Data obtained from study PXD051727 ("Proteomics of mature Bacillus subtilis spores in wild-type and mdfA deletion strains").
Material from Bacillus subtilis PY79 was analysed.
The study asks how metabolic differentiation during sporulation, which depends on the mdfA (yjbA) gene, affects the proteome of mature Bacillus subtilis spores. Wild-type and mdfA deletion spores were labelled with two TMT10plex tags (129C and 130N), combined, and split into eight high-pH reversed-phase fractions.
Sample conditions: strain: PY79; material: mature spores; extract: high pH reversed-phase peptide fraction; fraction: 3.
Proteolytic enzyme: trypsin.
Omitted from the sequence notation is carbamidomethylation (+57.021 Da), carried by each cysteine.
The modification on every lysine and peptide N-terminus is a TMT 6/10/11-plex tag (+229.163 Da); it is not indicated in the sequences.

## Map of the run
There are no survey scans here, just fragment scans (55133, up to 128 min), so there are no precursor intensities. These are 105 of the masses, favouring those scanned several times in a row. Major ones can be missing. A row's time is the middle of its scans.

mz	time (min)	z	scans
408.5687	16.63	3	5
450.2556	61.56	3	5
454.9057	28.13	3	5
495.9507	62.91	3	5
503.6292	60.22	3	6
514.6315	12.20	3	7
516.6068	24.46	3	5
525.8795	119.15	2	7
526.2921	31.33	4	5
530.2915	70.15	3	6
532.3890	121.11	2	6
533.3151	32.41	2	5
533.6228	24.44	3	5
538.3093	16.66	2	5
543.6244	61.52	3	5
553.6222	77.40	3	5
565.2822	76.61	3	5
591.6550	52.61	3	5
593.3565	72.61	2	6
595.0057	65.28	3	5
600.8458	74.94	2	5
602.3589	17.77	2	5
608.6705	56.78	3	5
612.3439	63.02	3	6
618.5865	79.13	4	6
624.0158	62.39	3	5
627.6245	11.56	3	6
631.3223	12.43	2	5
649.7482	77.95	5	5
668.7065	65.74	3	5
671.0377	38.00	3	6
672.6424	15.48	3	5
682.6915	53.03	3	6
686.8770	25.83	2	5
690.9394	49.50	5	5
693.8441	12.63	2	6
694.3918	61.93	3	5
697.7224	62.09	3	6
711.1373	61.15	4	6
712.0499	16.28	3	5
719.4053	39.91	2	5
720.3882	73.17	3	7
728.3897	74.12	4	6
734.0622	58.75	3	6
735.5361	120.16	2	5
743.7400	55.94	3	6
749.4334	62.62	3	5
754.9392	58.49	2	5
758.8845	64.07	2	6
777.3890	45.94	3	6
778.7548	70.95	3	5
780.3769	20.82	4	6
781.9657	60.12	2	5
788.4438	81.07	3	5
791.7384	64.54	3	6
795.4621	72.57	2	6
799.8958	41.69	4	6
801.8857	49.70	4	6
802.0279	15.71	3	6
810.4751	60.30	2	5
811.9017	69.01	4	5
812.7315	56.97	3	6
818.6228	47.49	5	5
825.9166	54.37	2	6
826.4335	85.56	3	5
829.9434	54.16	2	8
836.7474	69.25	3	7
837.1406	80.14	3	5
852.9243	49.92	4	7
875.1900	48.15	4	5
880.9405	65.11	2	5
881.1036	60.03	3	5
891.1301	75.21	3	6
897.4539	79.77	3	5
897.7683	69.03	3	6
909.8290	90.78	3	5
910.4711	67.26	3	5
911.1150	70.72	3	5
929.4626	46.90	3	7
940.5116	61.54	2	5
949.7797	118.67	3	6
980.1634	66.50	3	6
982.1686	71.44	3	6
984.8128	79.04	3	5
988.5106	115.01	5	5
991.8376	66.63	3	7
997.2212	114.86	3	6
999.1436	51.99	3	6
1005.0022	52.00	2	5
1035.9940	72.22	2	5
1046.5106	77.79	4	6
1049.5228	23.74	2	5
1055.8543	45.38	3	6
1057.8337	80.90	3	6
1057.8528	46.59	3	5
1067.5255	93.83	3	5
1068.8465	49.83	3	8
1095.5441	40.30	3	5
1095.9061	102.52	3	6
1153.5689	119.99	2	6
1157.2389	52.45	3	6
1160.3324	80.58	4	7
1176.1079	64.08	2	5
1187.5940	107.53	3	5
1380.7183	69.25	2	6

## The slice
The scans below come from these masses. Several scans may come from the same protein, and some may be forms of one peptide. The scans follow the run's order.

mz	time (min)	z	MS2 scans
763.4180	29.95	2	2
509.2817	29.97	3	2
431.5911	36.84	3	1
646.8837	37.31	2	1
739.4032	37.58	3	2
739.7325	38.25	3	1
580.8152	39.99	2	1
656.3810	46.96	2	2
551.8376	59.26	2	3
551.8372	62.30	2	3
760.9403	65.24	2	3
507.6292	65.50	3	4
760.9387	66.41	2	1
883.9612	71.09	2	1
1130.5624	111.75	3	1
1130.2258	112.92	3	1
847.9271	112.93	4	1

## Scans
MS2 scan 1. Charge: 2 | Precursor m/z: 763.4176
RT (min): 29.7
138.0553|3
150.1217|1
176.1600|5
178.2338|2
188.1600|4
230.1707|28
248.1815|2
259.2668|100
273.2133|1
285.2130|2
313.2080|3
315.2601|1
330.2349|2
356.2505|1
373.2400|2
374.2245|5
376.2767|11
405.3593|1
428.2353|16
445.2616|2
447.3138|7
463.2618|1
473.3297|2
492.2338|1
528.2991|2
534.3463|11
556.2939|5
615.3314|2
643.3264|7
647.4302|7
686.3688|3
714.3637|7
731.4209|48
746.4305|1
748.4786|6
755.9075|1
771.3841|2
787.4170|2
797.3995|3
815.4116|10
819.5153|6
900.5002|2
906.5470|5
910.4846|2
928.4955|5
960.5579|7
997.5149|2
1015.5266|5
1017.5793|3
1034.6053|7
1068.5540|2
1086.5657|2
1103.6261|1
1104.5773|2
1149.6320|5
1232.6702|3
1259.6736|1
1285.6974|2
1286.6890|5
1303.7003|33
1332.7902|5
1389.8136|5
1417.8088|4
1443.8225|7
Interpretation: M(ox)DQSATLSAK
P(correct): 99%
Source protein: Ribosomal RNA small subunit methyltransferase H (rsmH, Q07876)
Peaks accounted for: intact tag (230.17) | y(1) (376.28) | b(2)-CH4SO (428.24) | y(7)-NH3(2+) (445.26) | y(2) (447.31) | b(2) (492.23) | y(3) (534.35) | b(3)-CH4SO (556.29) | b(4)-CH4SO (643.33) | y(4) (647.43) | b(5)-CH4SO (714.36) | precursor-CH4SO(2+) (731.42) | y(5) (748.48) | b(6)-CH4SO (815.41) | y(6) (819.52) | y(7) (906.55) | b(7)-CH4SO (928.50) | b(8)-CH4SO (1015.53) | y(8)-NH3 (1017.58) | y(8) (1034.61) | b(9)-CH4SO (1086.57) | y(9) (1149.63)

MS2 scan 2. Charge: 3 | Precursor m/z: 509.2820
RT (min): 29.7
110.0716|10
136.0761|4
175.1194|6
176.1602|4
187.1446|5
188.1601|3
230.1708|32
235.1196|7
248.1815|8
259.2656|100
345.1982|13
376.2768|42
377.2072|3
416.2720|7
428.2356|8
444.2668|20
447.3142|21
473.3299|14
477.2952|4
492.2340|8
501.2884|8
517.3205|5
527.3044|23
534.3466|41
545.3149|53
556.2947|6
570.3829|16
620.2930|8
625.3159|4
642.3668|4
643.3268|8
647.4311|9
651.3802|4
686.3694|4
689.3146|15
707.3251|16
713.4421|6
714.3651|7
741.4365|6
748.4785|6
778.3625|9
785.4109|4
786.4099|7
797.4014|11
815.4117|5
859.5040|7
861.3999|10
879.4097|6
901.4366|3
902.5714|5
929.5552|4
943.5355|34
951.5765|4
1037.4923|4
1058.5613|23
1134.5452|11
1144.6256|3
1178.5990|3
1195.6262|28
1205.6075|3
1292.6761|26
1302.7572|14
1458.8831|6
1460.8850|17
Same neutral mass as scan 1, at another charge and at about the same time. The peaks in common include scan 1's b(2), y(1), y(2), y(3), y(4) and y(5).
Interpretation: M(ox)DQSATLSAK
P(correct): 99%
Source protein: Ribosomal RNA small subunit methyltransferase H (rsmH, Q07876)
Peaks accounted for: intact tag (230.17) | y(1) (376.28) | b(1) (377.21) | b(2)-CH4SO (428.24) | y(2) (447.31) | b(2) (492.23) | y(3)-NH3 (517.32) | y(3) (534.35) | b(3)-CH4SO (556.29) | b(3) (620.29) | b(4)-CH4SO (643.33) | y(4) (647.43) | b(4)-H2O (689.31) | b(4) (707.33) | b(5)-CH4SO (714.37) | y(5) (748.48) | b(5) (778.36) | b(6)-CH4SO (815.41) | b(6)-H2O (861.40) | b(6) (879.41)

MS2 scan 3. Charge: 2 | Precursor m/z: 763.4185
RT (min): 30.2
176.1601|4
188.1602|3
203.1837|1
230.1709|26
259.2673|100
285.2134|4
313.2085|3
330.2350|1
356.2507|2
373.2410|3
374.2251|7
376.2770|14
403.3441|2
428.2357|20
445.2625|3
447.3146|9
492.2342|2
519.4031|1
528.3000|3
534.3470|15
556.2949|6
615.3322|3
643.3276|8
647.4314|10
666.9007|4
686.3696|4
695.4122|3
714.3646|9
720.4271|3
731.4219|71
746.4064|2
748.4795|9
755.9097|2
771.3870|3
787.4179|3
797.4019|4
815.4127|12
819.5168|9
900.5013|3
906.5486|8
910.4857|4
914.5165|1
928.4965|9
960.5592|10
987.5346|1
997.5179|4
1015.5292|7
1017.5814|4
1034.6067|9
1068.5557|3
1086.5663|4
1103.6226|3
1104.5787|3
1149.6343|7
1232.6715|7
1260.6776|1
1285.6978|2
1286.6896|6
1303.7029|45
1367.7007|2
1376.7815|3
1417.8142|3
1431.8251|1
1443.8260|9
Same neutral mass as scan 2, in a different charge state and at about the same time. Shared peaks include scan 2's b(2), y(1), y(2), y(3), y(4) and y(5).
Interpretation: M(ox)DQSATLSAK
P(correct): 99%
Source protein: Ribosomal RNA small subunit methyltransferase H (rsmH, Q07876)
Peaks accounted for: intact tag (230.17) | y(1) (376.28) | b(2)-CH4SO (428.24) | y(7)-NH3(2+) (445.26) | y(2) (447.31) | b(2) (492.23) | y(3) (534.35) | b(3)-CH4SO (556.29) | b(4)-CH4SO (643.33) | y(4) (647.43) | b(5)-CH4SO (714.36) | precursor-CH4SO(2+) (731.42) | y(5) (748.48) | b(6)-CH4SO (815.41) | y(6) (819.52) | y(7) (906.55) | b(7)-CH4SO (928.50) | b(8)-CH4SO (1015.53) | y(8)-NH3 (1017.58) | y(8) (1034.61) | b(9)-CH4SO (1086.57) | y(9) (1149.63)

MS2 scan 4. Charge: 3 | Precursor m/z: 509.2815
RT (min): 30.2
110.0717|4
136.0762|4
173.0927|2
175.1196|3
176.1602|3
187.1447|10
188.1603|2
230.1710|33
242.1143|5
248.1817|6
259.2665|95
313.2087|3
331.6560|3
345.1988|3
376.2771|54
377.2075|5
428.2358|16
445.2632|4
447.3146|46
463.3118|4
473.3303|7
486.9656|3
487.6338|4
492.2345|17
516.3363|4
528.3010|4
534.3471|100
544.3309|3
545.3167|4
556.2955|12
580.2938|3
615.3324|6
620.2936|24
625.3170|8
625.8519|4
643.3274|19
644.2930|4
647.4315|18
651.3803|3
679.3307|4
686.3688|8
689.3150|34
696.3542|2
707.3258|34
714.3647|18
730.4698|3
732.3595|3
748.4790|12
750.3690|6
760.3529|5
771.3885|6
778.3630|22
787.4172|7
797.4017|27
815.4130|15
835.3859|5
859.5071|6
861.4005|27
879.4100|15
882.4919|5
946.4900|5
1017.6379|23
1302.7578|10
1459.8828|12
The same neutral mass as scan 3, in a different charge state and at about the same time. Recurring here: scan 3's b(2), y(1), y(2), y(3), y(4) and y(5).
Interpretation: M(ox)DQSATLSAK
P(correct): 99%
Source protein: Ribosomal RNA small subunit methyltransferase H (rsmH, Q07876)
Peaks accounted for: internal AT (173.09) | intact tag (230.17) | y(1) (376.28) | b(1) (377.21) | b(2)-CH4SO (428.24) | y(7)-NH3(2+) (445.26) | y(2) (447.31) | b(2) (492.23) | y(3)-H2O (516.34) | y(3) (534.35) | b(3)-CH4SO (556.30) | b(3) (620.29) | b(4)-CH4SO (643.33) | y(4) (647.43) | a(4) (679.33) | b(4)-H2O (689.32) | b(4) (707.33) | b(5)-CH4SO (714.36) | y(5)-H2O (730.47) | y(5) (748.48) | a(5) (750.37) | b(5)-H2O (760.35) | b(5) (778.36) | b(6)-CH4SO (815.41) | b(6)-H2O (861.40) | b(6) (879.41)

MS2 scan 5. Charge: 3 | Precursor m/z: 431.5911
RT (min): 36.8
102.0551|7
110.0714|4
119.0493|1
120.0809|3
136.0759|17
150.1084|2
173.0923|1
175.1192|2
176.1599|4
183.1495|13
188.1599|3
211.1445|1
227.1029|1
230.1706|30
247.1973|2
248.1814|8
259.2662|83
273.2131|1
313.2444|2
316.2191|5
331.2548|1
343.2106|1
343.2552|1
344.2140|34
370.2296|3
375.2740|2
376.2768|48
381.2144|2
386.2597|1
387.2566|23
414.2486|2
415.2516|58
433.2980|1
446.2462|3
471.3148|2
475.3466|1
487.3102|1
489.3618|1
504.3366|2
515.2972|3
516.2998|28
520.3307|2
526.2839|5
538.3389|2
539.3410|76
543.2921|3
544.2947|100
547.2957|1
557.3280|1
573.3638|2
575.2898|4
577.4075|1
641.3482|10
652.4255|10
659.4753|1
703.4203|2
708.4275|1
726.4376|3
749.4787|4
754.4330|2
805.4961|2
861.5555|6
Interpretation: NAEPIYK
P(correct): 99%
Source protein: Sporulation protein YpeB (ypeB, P38490)
Peaks accounted for: imm. E (102.06) | imm. Y (136.08) | internal PI-CO (183.15) | internal PI (211.14) | internal EP (227.10) | intact tag (230.17) | a(1) (316.22) | b(1) (344.21) | y(1) (376.28) | a(2) (387.26) | b(2) (415.25) | a(3) (516.30) | b(3)-H2O (526.28) | y(2) (539.34) | b(3) (544.29) | b(4) (641.35) | y(3) (652.43) | a(5) (726.44) | y(4) (749.48) | b(5) (754.43)

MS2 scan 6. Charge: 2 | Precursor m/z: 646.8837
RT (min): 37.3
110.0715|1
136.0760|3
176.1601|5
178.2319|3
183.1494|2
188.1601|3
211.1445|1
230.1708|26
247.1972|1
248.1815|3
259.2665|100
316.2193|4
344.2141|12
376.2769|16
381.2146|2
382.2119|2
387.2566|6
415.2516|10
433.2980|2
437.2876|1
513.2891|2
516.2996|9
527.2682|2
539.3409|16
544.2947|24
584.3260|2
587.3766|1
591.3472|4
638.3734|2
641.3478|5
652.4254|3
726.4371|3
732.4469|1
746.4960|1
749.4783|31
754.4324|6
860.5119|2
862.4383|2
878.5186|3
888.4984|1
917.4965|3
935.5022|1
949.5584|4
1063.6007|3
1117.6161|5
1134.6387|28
The same neutral mass as scan 5, at another charge and at about the same time. Shared peaks include that scan's b(2), b(3), b(4), b(5), y(1), y(2), y(3) and y(4).
Interpretation: NAEPIYK
P(correct): 99%
Source protein: Sporulation protein YpeB (ypeB, P38490)
Peaks accounted for: imm. Y (136.08) | internal PI-CO (183.15) | internal PI (211.14) | intact tag (230.17) | a(1) (316.22) | b(1) (344.21) | y(1) (376.28) | a(2) (387.26) | b(2) (415.25) | a(3) (516.30) | b(3)-NH3 (527.27) | y(2) (539.34) | b(3) (544.29) | precursor-NH3(2+) (638.37) | b(4) (641.35) | y(3) (652.43) | a(5) (726.44) | y(4)-NH3 (732.45) | y(4) (749.48) | b(5) (754.43) | y(5)-H2O (860.51) | y(5) (878.52) | b(6) (917.50) | y(6) (949.56)

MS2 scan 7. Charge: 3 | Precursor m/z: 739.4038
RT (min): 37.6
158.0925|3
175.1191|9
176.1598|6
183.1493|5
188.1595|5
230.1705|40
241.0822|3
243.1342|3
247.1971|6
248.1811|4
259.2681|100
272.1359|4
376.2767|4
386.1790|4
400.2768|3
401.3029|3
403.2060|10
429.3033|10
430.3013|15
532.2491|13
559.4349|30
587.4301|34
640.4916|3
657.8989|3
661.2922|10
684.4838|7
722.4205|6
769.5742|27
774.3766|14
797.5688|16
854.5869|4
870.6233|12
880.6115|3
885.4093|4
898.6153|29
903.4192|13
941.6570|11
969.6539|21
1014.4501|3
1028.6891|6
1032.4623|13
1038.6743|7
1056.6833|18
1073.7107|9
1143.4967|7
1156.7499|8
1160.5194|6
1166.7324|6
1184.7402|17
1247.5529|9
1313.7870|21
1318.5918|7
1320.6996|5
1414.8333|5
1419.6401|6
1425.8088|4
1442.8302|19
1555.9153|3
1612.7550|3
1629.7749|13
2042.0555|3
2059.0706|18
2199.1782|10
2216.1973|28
Interpretation: KPITASQEELEENNR
P(correct): 99%
Source protein: Ribosomal RNA small subunit methyltransferase H (rsmH, Q07876)
Peaks accounted for: y(1)-NH3 (158.09) | y(1) (175.12) | intact tag (230.17) | internal EL (243.13) | y(2)-NH3 (272.14) | y(3)-NH3 (386.18) | y(3) (403.21) | y(4) (532.25) | a(1) (559.43) | b(1) (587.43) | y(5) (661.29) | b(2) (684.48) | a(3) (769.57) | y(6) (774.38) | b(3) (797.57) | a(4) (870.62) | b(4)-H2O (880.61) | y(7)-H2O (885.41) | b(4) (898.62) | y(7) (903.42) | a(5) (941.66) | b(5) (969.65) | y(8)-H2O (1014.45) | a(6) (1028.69) | y(8) (1032.46) | b(6)-H2O (1038.67) | b(6) (1056.68) | y(9)-NH3 (1143.50) | a(7) (1156.75) | y(9) (1160.52) | b(7)-H2O (1166.73) | b(7) (1184.74) | y(10) (1247.55) | b(8) (1313.79) | y(11) (1318.59) | a(9) (1414.83) | y(12) (1419.64) | b(9)-NH3 (1425.81) | b(9) (1442.83) | b(10) (1555.92) | y(14)-NH3 (1612.76) | y(14) (1629.77) | precursor (2216.20)

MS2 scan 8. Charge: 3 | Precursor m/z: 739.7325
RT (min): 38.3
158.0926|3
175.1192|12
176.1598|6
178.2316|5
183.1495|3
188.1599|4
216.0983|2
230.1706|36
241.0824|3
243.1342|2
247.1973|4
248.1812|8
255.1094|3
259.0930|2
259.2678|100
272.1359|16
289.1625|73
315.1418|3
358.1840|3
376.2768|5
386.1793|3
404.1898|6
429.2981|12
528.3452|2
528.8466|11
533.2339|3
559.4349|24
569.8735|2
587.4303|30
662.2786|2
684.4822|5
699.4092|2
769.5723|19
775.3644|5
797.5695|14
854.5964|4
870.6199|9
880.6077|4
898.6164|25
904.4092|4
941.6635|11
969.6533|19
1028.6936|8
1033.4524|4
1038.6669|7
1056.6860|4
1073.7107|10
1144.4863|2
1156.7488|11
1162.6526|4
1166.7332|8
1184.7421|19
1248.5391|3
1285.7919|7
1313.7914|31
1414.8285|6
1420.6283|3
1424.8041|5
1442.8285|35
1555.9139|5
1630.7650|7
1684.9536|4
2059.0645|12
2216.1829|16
Compared with scan 7, the neutral mass is about 0.99 Da heavier. Shared peaks include that scan's b(4), b(5), b(6), b(7), b(8), b(9), b(10) and y(1). Shifted by that mass: that scan's y(3) to 404.19, y(4) to 533.23, y(5) to 662.28, y(6) to 775.36, y(7) to 904.41.
Interpretation: KPITASQEELEEN(deam)NR
P(correct): 99%
Source protein: Ribosomal RNA small subunit methyltransferase H (rsmH, Q07876)
Peaks accounted for: y(1)-NH3 (158.09) | y(1) (175.12) | internal SQ (216.10) | intact tag (230.17) | internal EE-H2O (241.08) | internal EL (243.13) | internal EE (259.09) | y(2)-NH3 (272.14) | y(2) (289.16) | y(3)-H2O (386.18) | y(3) (404.19) | b(6)(2+) (528.85) | y(4) (533.23) | a(1) (559.43) | b(1) (587.43) | y(5) (662.28) | b(2) (684.48) | a(3) (769.57) | y(6) (775.36) | b(3) (797.57) | a(4) (870.62) | b(4)-H2O (880.61) | b(4) (898.62) | y(7) (904.41) | a(5) (941.66) | b(5) (969.65) | a(6) (1028.69) | y(8) (1033.45) | b(6)-H2O (1038.67) | b(6) (1056.69) | y(9)-NH3 (1144.49) | a(7) (1156.75) | b(7)-H2O (1166.73) | b(7) (1184.74) | y(10) (1248.54) | a(8) (1285.79) | b(8) (1313.79) | a(9) (1414.83) | y(12) (1420.63) | b(9)-H2O (1424.80) | b(9) (1442.83) | b(10) (1555.91) | y(14) (1630.77) | b(11) (1684.95)

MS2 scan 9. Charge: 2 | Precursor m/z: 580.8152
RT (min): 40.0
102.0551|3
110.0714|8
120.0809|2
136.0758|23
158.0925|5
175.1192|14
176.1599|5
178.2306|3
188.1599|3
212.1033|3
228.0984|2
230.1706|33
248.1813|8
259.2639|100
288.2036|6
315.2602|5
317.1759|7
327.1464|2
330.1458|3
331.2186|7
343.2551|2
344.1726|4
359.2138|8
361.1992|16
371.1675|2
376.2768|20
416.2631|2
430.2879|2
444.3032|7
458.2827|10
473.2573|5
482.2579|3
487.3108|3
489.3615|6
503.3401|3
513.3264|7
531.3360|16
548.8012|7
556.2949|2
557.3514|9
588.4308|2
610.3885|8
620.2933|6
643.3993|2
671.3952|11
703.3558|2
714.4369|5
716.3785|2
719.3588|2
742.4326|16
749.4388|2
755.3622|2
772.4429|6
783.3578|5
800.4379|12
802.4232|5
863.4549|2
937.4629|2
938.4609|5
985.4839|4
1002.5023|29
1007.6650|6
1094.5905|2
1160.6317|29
Interpretation: EVVNEWR
P(correct): 99%
Source protein: Ribosomal RNA small subunit methyltransferase H (rsmH, Q07876)
Peaks accounted for: imm. E (102.06) | y(1)-NH3 (158.09) | y(1) (175.12) | intact tag (230.17) | a(1) (331.22) | y(2)-NH3 (344.17) | b(1) (359.21) | y(2) (361.20) | a(2) (430.29) | b(2) (458.28) | b(3) (557.35) | a(4) (643.40) | b(4) (671.40) | y(5) (703.36) | a(5) (772.44) | b(5) (800.44) | y(6) (802.42) | precursor (1160.63)

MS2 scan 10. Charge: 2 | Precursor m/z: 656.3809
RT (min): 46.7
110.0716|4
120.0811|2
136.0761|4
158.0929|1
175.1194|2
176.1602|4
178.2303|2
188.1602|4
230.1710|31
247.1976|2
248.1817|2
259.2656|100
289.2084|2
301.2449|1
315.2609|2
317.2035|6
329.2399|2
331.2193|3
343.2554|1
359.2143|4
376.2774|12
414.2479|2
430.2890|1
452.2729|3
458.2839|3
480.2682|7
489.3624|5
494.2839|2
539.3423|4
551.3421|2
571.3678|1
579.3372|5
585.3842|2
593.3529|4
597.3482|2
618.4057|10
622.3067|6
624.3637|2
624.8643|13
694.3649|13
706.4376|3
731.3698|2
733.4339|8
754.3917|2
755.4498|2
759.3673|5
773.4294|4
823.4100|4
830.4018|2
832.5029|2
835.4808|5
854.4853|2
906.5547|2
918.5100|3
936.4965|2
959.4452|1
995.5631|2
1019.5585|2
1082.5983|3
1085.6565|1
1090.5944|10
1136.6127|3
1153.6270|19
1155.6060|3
Interpretation: EVLSDYK
P(correct): 90%
Source protein: Ribosomal RNA small subunit methyltransferase H (rsmH, Q07876)
Peaks accounted for: imm. Y (136.08) | intact tag (230.17) | a(1) (331.22) | b(1) (359.21) | y(1) (376.28) | a(2) (430.29) | b(2) (458.28) | y(2) (539.34) | b(3) (571.37) | b(5) (773.43) | y(5) (854.49) | b(6) (936.50)

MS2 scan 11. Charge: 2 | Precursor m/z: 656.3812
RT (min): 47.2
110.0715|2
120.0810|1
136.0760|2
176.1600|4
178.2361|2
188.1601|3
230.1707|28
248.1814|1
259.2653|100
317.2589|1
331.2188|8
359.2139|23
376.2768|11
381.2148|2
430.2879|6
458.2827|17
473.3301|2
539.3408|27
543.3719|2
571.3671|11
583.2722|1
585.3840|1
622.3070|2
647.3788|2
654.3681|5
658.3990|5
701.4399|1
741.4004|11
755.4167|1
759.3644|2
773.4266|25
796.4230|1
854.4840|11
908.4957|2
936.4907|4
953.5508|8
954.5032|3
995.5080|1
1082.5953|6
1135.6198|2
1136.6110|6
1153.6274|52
Same precursor as scan 10. The peaks in common include that scan's b(1), b(2), b(3), b(5), b(6), y(1), y(2) and y(5).
Interpretation: EVLSDYK
P(correct): 99%
Source protein: Ribosomal RNA small subunit methyltransferase H (rsmH, Q07876)
Peaks accounted for: imm. Y (136.08) | intact tag (230.17) | a(1) (331.22) | b(1) (359.21) | y(1) (376.28) | a(2) (430.29) | b(2) (458.28) | y(2) (539.34) | a(3) (543.37) | b(3) (571.37) | precursor-H2O(2+) (647.38) | y(3) (654.37) | b(4) (658.40) | y(4) (741.40) | b(5)-H2O (755.42) | b(5) (773.43) | y(5) (854.48) | a(6) (908.50) | b(6) (936.49) | y(6) (953.55)

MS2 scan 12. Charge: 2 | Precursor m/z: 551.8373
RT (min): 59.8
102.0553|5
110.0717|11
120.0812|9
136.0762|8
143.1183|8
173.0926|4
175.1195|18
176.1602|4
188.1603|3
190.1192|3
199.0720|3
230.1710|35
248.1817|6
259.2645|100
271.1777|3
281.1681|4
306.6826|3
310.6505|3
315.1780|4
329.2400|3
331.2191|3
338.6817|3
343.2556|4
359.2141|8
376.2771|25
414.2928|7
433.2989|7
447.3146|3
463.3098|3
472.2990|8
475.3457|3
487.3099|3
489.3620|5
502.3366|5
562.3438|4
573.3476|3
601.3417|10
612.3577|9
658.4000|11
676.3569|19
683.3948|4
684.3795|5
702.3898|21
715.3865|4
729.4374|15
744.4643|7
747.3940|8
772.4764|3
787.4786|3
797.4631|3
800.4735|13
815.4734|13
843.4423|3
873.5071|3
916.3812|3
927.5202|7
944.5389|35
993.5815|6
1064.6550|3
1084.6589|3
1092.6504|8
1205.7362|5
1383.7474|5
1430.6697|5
Interpretation: EIETLLR
P(correct): 99%
Source protein: tRNA modification GTPase MnmE (mnmE, P25811)
Peaks accounted for: imm. E (102.06) | y(1) (175.12) | intact tag (230.17) | y(2)-NH3 (271.18) | a(1) (331.22) | b(1) (359.21) | b(2) (472.30) | y(4) (502.34) | a(3) (573.35) | b(3) (601.34) | b(4)-H2O (684.38) | b(4) (702.39) | y(6) (744.46) | a(5) (787.48) | b(5)-H2O (797.46) | b(5) (815.47)

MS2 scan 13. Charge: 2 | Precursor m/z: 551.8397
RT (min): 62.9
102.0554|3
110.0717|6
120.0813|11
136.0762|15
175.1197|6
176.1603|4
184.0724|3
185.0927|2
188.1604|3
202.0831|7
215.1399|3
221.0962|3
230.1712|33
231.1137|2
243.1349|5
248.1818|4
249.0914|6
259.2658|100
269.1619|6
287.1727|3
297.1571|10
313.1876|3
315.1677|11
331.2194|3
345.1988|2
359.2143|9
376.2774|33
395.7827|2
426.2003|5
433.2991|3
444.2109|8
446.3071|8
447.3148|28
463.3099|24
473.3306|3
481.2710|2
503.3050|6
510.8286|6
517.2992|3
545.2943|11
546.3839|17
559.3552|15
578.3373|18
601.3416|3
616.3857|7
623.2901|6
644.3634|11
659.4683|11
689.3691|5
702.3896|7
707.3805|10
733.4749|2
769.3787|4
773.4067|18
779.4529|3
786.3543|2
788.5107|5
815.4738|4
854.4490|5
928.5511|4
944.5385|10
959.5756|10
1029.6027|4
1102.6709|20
Same precursor as scan 12, but 3 min later. Recurring here: that scan's b(1), b(3), b(4), b(5) and y(1).
Interpretation: EIETLLR
P(correct): 85%
Source protein: tRNA modification GTPase MnmE (mnmE, P25811)
Peaks accounted for: imm. E (102.06) | y(1) (175.12) | intact tag (230.17) | a(1) (331.22) | b(1) (359.21) | b(3) (601.34) | b(4) (702.39) | b(5) (815.47) | b(6) (928.55) | precursor (1102.67)

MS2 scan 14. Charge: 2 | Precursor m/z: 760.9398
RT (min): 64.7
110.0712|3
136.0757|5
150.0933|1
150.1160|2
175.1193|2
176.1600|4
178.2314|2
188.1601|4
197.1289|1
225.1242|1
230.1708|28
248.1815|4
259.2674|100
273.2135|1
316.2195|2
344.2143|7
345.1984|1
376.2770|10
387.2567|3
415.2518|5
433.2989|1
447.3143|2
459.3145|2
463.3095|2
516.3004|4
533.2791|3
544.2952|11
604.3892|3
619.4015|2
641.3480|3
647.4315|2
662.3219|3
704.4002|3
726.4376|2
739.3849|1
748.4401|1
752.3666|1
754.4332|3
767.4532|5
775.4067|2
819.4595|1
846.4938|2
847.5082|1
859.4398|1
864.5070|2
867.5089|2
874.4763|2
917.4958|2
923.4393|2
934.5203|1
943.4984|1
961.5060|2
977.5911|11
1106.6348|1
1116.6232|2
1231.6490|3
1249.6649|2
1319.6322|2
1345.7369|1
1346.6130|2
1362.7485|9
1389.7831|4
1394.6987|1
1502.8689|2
Relative to scan 6, the neutral mass is about 228.11 Da heavier. Recurring here: scan 6's b(1), b(2), b(3), b(4), b(5) and b(6). Shifted by that mass: that scan's y(1) to 604.39 (y(3) here), y(2) to 767.45 (y(4) here), y(4) to 977.59 (y(6) here), y(5) to 1106.63 (y(7) here).
Interpretation: NAEPIYKDL
P(correct): 99%
Source protein: Sporulation protein YpeB (ypeB, P38490)
Peaks accounted for: imm. Y (136.08) | intact tag (230.17) | a(1) (316.22) | b(1) (344.21) | a(2) (387.26) | b(2) (415.25) | a(3) (516.30) | b(3) (544.30) | y(3) (604.39) | b(4) (641.35) | a(5) (726.44) | b(5) (754.43) | y(4) (767.45) | internal PIYKD (846.49) | b(6) (917.50) | y(6) (977.59) | y(7) (1106.63) | b(8) (1389.78)

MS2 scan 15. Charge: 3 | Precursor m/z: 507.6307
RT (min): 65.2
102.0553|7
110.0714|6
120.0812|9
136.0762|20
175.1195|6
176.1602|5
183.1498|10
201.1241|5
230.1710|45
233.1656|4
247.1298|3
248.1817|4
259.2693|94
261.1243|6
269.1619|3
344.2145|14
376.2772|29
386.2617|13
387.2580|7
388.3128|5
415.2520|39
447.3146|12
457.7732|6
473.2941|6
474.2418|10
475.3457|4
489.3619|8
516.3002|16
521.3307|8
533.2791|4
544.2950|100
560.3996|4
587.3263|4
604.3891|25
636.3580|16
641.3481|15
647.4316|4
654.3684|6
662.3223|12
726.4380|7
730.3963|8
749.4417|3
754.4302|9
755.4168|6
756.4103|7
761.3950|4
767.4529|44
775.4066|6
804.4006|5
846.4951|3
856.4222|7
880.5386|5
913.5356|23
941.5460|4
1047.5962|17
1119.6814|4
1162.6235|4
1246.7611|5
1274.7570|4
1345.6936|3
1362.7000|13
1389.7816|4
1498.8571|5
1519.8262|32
Same neutral mass as scan 14, at another charge and at about the same time. Recurring here: scan 14's b(1), b(2), b(3), b(4), b(5), b(8), y(3) and y(4).
Interpretation: NAEPIYKDL
P(correct): 99%
Source protein: Sporulation protein YpeB (ypeB, P38490)
Peaks accounted for: imm. E (102.06) | imm. Y (136.08) | intact tag (230.17) | y(2) (247.13) | b(1) (344.21) | a(2) (387.26) | b(2) (415.25) | a(3) (516.30) | b(3) (544.30) | y(3) (604.39) | internal YKD (636.36) | b(4) (641.35) | a(5) (726.44) | y(4)-H2O (749.44) | b(5) (754.43) | y(4) (767.45) | internal PIYKD (846.50) | y(5) (880.54) | a(7) (1246.76) | b(7) (1274.76) | b(8) (1389.78)

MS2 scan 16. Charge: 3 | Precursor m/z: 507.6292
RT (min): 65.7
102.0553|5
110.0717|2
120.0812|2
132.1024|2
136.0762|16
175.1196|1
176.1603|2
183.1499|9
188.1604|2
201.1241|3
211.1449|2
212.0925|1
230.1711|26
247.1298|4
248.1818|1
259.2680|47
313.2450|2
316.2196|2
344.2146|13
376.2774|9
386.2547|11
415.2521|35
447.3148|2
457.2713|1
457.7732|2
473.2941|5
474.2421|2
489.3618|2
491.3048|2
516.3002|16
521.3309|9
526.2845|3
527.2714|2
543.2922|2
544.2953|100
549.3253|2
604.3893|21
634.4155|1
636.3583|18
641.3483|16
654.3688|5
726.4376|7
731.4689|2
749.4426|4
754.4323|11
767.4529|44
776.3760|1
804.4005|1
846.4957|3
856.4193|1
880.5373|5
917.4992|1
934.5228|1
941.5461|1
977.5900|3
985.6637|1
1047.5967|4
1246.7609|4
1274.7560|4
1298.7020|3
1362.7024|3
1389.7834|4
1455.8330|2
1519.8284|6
The same neutral mass as scan 14, at another charge. Recurring here: that scan's b(3), b(4), b(5), b(6), b(8), y(3), y(4) and y(6).
Interpretation: NAEPIYKDL
P(correct): 99%
Source protein: Sporulation protein YpeB (ypeB, P38490)
Peaks accounted for: imm. E (102.06) | y(1) (132.10) | imm. Y (136.08) | internal PI-CO (183.15) | internal PI (211.14) | intact tag (230.17) | y(2) (247.13) | a(1) (316.22) | b(1) (344.21) | b(2) (415.25) | internal KD (473.29) | a(3) (516.30) | internal YK (521.33) | b(3)-H2O (526.28) | b(3)-NH3 (527.27) | b(3) (544.30) | y(3) (604.39) | internal IYK (634.42) | internal YKD (636.36) | b(4) (641.35) | a(5) (726.44) | internal PIYK (731.47) | y(4)-H2O (749.44) | b(5) (754.43) | y(4) (767.45) | internal PIYKD (846.50) | y(5) (880.54) | b(6) (917.50) | y(6) (977.59) | a(7) (1246.76) | b(7) (1274.76) | b(8) (1389.78)

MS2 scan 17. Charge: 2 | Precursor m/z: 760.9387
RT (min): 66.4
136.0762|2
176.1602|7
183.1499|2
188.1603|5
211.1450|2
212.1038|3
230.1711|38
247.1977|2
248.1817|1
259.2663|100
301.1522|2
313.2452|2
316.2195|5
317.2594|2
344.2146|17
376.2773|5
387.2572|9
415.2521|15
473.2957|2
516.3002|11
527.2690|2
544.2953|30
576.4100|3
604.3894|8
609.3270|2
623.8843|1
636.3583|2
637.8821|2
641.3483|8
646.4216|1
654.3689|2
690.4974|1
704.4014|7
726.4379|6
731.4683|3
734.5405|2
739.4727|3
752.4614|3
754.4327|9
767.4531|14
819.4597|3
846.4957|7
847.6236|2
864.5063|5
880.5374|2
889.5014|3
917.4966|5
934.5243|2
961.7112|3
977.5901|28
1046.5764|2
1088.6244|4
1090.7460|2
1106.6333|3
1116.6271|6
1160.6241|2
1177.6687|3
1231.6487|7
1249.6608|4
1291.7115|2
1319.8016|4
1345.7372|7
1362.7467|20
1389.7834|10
The same precursor as scan 14, but 2 min later. Shared peaks include scan 14's b(4), b(5), b(6), b(8), y(3), y(4), y(6) and y(7).
Interpretation: NAEPIYKDL
P(correct): 99%
Source protein: Sporulation protein YpeB (ypeB, P38490)
Peaks accounted for: imm. Y (136.08) | intact tag (230.17) | a(1) (316.22) | b(1) (344.21) | a(2) (387.26) | b(2) (415.25) | a(3) (516.30) | b(3)-NH3 (527.27) | b(3) (544.30) | y(3) (604.39) | internal YKD (636.36) | b(7)(2+) (637.88) | b(4) (641.35) | a(5) (726.44) | internal PIYK (731.47) | b(5) (754.43) | y(4) (767.45) | internal PIYKD (846.50) | y(5) (880.54) | a(6) (889.50) | b(6) (917.50) | y(6) (977.59) | y(7)-H2O (1088.62) | y(7) (1106.63) | y(8) (1177.67) | b(8) (1389.78)

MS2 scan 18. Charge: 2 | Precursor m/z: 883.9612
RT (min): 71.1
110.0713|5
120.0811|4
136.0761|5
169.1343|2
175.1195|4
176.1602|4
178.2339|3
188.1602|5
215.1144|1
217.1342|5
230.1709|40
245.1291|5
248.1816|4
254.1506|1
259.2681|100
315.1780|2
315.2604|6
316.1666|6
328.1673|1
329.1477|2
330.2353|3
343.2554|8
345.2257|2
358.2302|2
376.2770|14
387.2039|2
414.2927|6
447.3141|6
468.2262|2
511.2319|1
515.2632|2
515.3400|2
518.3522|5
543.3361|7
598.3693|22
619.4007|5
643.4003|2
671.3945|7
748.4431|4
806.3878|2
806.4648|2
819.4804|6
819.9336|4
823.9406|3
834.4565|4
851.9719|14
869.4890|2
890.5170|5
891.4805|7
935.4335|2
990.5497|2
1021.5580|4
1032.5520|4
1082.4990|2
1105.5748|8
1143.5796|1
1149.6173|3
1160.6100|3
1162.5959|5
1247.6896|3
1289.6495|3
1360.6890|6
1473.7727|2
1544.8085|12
Interpretation: LAEQYGVDGIM(ox)IGR
P(correct): 90%
Source protein: Probable tRNA-dihydrouridine synthase 2 (dus2, O31546)
Peaks accounted for: imm. Y (136.08) | y(1) (175.12) | y(2)-NH3 (215.11) | intact tag (230.17) | a(1) (315.26) | b(1) (343.26) | y(3) (345.23) | b(2) (414.29) | a(3) (515.34) | b(3) (543.34) | y(6)-CH4SO (598.37) | a(4) (643.40) | b(4) (671.39) | a(5) (806.46) | b(5) (834.46) | precursor-CH4SO(2+) (851.97) | y(9)-CH4SO (869.49) | b(6) (891.48) | b(7) (990.55) | y(10)-CH4SO (1032.55) | b(8) (1105.57) | y(11)-CH4SO (1160.61) | b(9) (1162.60) | y(12)-CH4SO (1289.65) | y(13)-CH4SO (1360.69)

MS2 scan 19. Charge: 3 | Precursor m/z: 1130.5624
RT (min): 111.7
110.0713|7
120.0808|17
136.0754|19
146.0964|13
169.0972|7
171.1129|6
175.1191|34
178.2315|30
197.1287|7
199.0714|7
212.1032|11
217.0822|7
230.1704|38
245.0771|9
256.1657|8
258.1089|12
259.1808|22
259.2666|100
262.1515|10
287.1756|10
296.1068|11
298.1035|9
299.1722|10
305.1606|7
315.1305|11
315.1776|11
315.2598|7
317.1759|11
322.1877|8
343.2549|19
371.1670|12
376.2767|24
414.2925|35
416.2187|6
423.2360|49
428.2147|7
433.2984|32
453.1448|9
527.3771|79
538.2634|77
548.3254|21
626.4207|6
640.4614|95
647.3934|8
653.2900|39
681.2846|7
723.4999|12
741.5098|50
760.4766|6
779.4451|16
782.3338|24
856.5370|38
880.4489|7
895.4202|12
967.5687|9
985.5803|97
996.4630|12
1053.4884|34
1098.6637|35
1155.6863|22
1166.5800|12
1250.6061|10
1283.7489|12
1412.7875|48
Interpretation: LALITN(deam)ELGQEVLCYEM(ox)LGTIEN(deam)DTFR
P(correct): 99%
Source protein: Sporulation protein YpeB (ypeB, P38490)
Peaks accounted for: imm. F (120.08) | imm. Y (136.08) | internal LG (171.11) | y(1) (175.12) | internal TN(deam)-H2O (199.07) | internal TN(deam) (217.08) | intact tag (230.17) | internal N(deam)E (245.08) | internal QE (258.11) | internal LGQ (299.17) | y(2)-NH3 (305.16) | internal GQE (315.13) | a(1) (315.26) | y(2) (322.19) | b(1) (343.25) | b(2) (414.29) | y(3) (423.24) | internal ELGQ (428.21) | internal CYE (453.14) | b(3) (527.38) | y(4) (538.26) | b(4) (640.46) | y(5) (653.29) | b(5)-H2O (723.50) | b(5) (741.51) | y(6) (782.33) | b(6) (856.54) | y(7) (895.42) | b(7)-H2O (967.57) | b(7) (985.58) | y(8) (996.46) | y(9) (1053.49) | b(8) (1098.66) | b(9) (1155.69) | y(10) (1166.58) | b(10) (1283.75) | b(11) (1412.79)

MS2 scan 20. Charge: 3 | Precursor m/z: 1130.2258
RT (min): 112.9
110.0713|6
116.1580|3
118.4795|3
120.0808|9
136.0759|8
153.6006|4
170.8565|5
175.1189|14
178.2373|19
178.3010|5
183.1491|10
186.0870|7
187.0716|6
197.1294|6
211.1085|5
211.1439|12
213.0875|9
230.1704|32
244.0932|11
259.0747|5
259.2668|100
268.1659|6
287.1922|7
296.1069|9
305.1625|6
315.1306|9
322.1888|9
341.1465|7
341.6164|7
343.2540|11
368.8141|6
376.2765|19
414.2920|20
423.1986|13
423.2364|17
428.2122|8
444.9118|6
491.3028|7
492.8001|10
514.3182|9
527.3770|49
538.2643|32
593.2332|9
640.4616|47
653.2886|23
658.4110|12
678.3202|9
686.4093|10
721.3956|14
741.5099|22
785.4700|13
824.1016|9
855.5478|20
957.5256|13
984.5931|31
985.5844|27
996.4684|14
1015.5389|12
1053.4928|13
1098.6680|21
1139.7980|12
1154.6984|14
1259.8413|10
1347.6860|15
Compared with scan 19, this peptide measures about 1.01 Da lighter. The peaks in common include scan 19's b(5), y(1), y(2), y(3), y(4), y(5), y(8) and y(9). Shifted by that mass: scan 19's b(7) to 984.59, b(9) to 1154.70.
Interpretation: LALITNELGQEVLCYEM(ox)LGTIEN(deam)DTFR
P(correct): 99%
Source protein: Sporulation protein YpeB (ypeB, P38490)
Peaks accounted for: imm. F (120.08) | imm. Y (136.08) | y(1) (175.12) | intact tag (230.17) | y(2)-NH3 (305.16) | internal GQE (315.13) | y(2) (322.19) | b(1) (343.25) | b(2) (414.29) | y(3) (423.24) | internal ELGQ (428.21) | b(3) (527.38) | y(4) (538.26) | b(4) (640.46) | y(5) (653.29) | b(5) (741.51) | b(6) (855.55) | b(7) (984.59) | y(8) (996.47) | y(9) (1053.49) | b(9) (1154.70)

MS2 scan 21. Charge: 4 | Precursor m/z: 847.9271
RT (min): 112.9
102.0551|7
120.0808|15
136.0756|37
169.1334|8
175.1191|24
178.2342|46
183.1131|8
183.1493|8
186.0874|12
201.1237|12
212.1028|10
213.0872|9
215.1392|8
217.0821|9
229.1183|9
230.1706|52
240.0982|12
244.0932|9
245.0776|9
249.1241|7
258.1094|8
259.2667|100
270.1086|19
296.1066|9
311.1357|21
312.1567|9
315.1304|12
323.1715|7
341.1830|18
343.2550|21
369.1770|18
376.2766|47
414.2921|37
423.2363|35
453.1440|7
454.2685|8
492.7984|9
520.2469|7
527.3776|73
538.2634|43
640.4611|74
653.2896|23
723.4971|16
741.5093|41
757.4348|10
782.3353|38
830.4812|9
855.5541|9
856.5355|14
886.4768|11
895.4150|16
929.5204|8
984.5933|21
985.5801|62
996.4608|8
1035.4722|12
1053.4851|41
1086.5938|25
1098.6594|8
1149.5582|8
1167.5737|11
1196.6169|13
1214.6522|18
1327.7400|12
The same neutral mass as scan 20, in a different charge state and at about the same time. Shared peaks include that scan's b(6), b(7), y(1), y(3), y(4), y(5), y(8) and y(9).
Interpretation: LALITNELGQEVLCYEM(ox)LGTIEN(deam)DTFR
P(correct): 99%
Source protein: Sporulation protein YpeB (ypeB, P38490)
Peaks accounted for: imm. E (102.06) | imm. F (120.08) | imm. Y (136.08) | y(1) (175.12) | internal GQ (186.09) | internal EV-CO (201.12) | internal IT (215.14) | internal DT (217.08) | internal EV (229.12) | intact tag (230.17) | internal QE-H2O (240.10) | internal NE (244.09) | internal EN(deam) (245.08) | internal TF (249.12) | internal QE (258.11) | internal GQE (315.13) | b(1) (343.26) | b(2) (414.29) | y(3) (423.24) | internal CYE (453.14) | y(4)-H2O (520.25) | b(3) (527.38) | y(4) (538.26) | b(4) (640.46) | y(5) (653.29) | b(5)-H2O (723.50) | b(5) (741.51) | y(6) (782.34) | b(6) (855.55) | y(7) (895.42) | b(7) (984.59) | y(8) (996.46) | y(9)-H2O (1035.47) | y(9) (1053.49)

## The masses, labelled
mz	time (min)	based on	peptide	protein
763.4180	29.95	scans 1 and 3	M(ox)DQSATLSAK	rsmH
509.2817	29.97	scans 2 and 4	M(ox)DQSATLSAK	rsmH
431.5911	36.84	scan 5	NAEPIYK	ypeB
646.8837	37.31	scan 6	NAEPIYK	ypeB
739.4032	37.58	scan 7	KPITASQEELEENNR	rsmH
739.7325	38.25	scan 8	KPITASQEELEEN(deam)NR	rsmH
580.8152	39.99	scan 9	EVVNEWR	rsmH
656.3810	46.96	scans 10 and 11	EVLSDYK	rsmH
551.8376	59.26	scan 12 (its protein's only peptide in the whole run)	EIETLLR	mnmE (rests on one peptide)
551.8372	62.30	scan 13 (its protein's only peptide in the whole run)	EIETLLR	mnmE (rests on one peptide)
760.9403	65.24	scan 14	NAEPIYKDL	ypeB
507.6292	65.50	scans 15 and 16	NAEPIYKDL	ypeB
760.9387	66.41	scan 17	NAEPIYKDL	ypeB
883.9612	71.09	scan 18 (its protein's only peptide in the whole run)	LAEQYGVDGIM(ox)IGR	dus2 (rests on one peptide)
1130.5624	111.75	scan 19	LALITN(deam)ELGQEVLCYEM(ox)LGTIEN(deam)DTFR	ypeB
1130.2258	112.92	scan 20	LALITNELGQEVLCYEM(ox)LGTIEN(deam)DTFR	ypeB
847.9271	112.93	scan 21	LALITNELGQEVLCYEM(ox)LGTIEN(deam)DTFR	ypeB

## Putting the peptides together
- Scans 1, 2, 3, 4, 7, 8, 9, 10 and 11: 4 peptides of Ribosomal RNA small subunit methyltransferase H (rsmH, Q07876). These scans cover residues 63-69, 127-143 and 284-298 of its 311 residues.
- Scans 5, 6, 14, 15, 16, 17, 19, 20 and 21: 3 peptides of Sporulation protein YpeB (ypeB, P38490). These scans cover residues 398-424 and 442-450 of its 450 residues.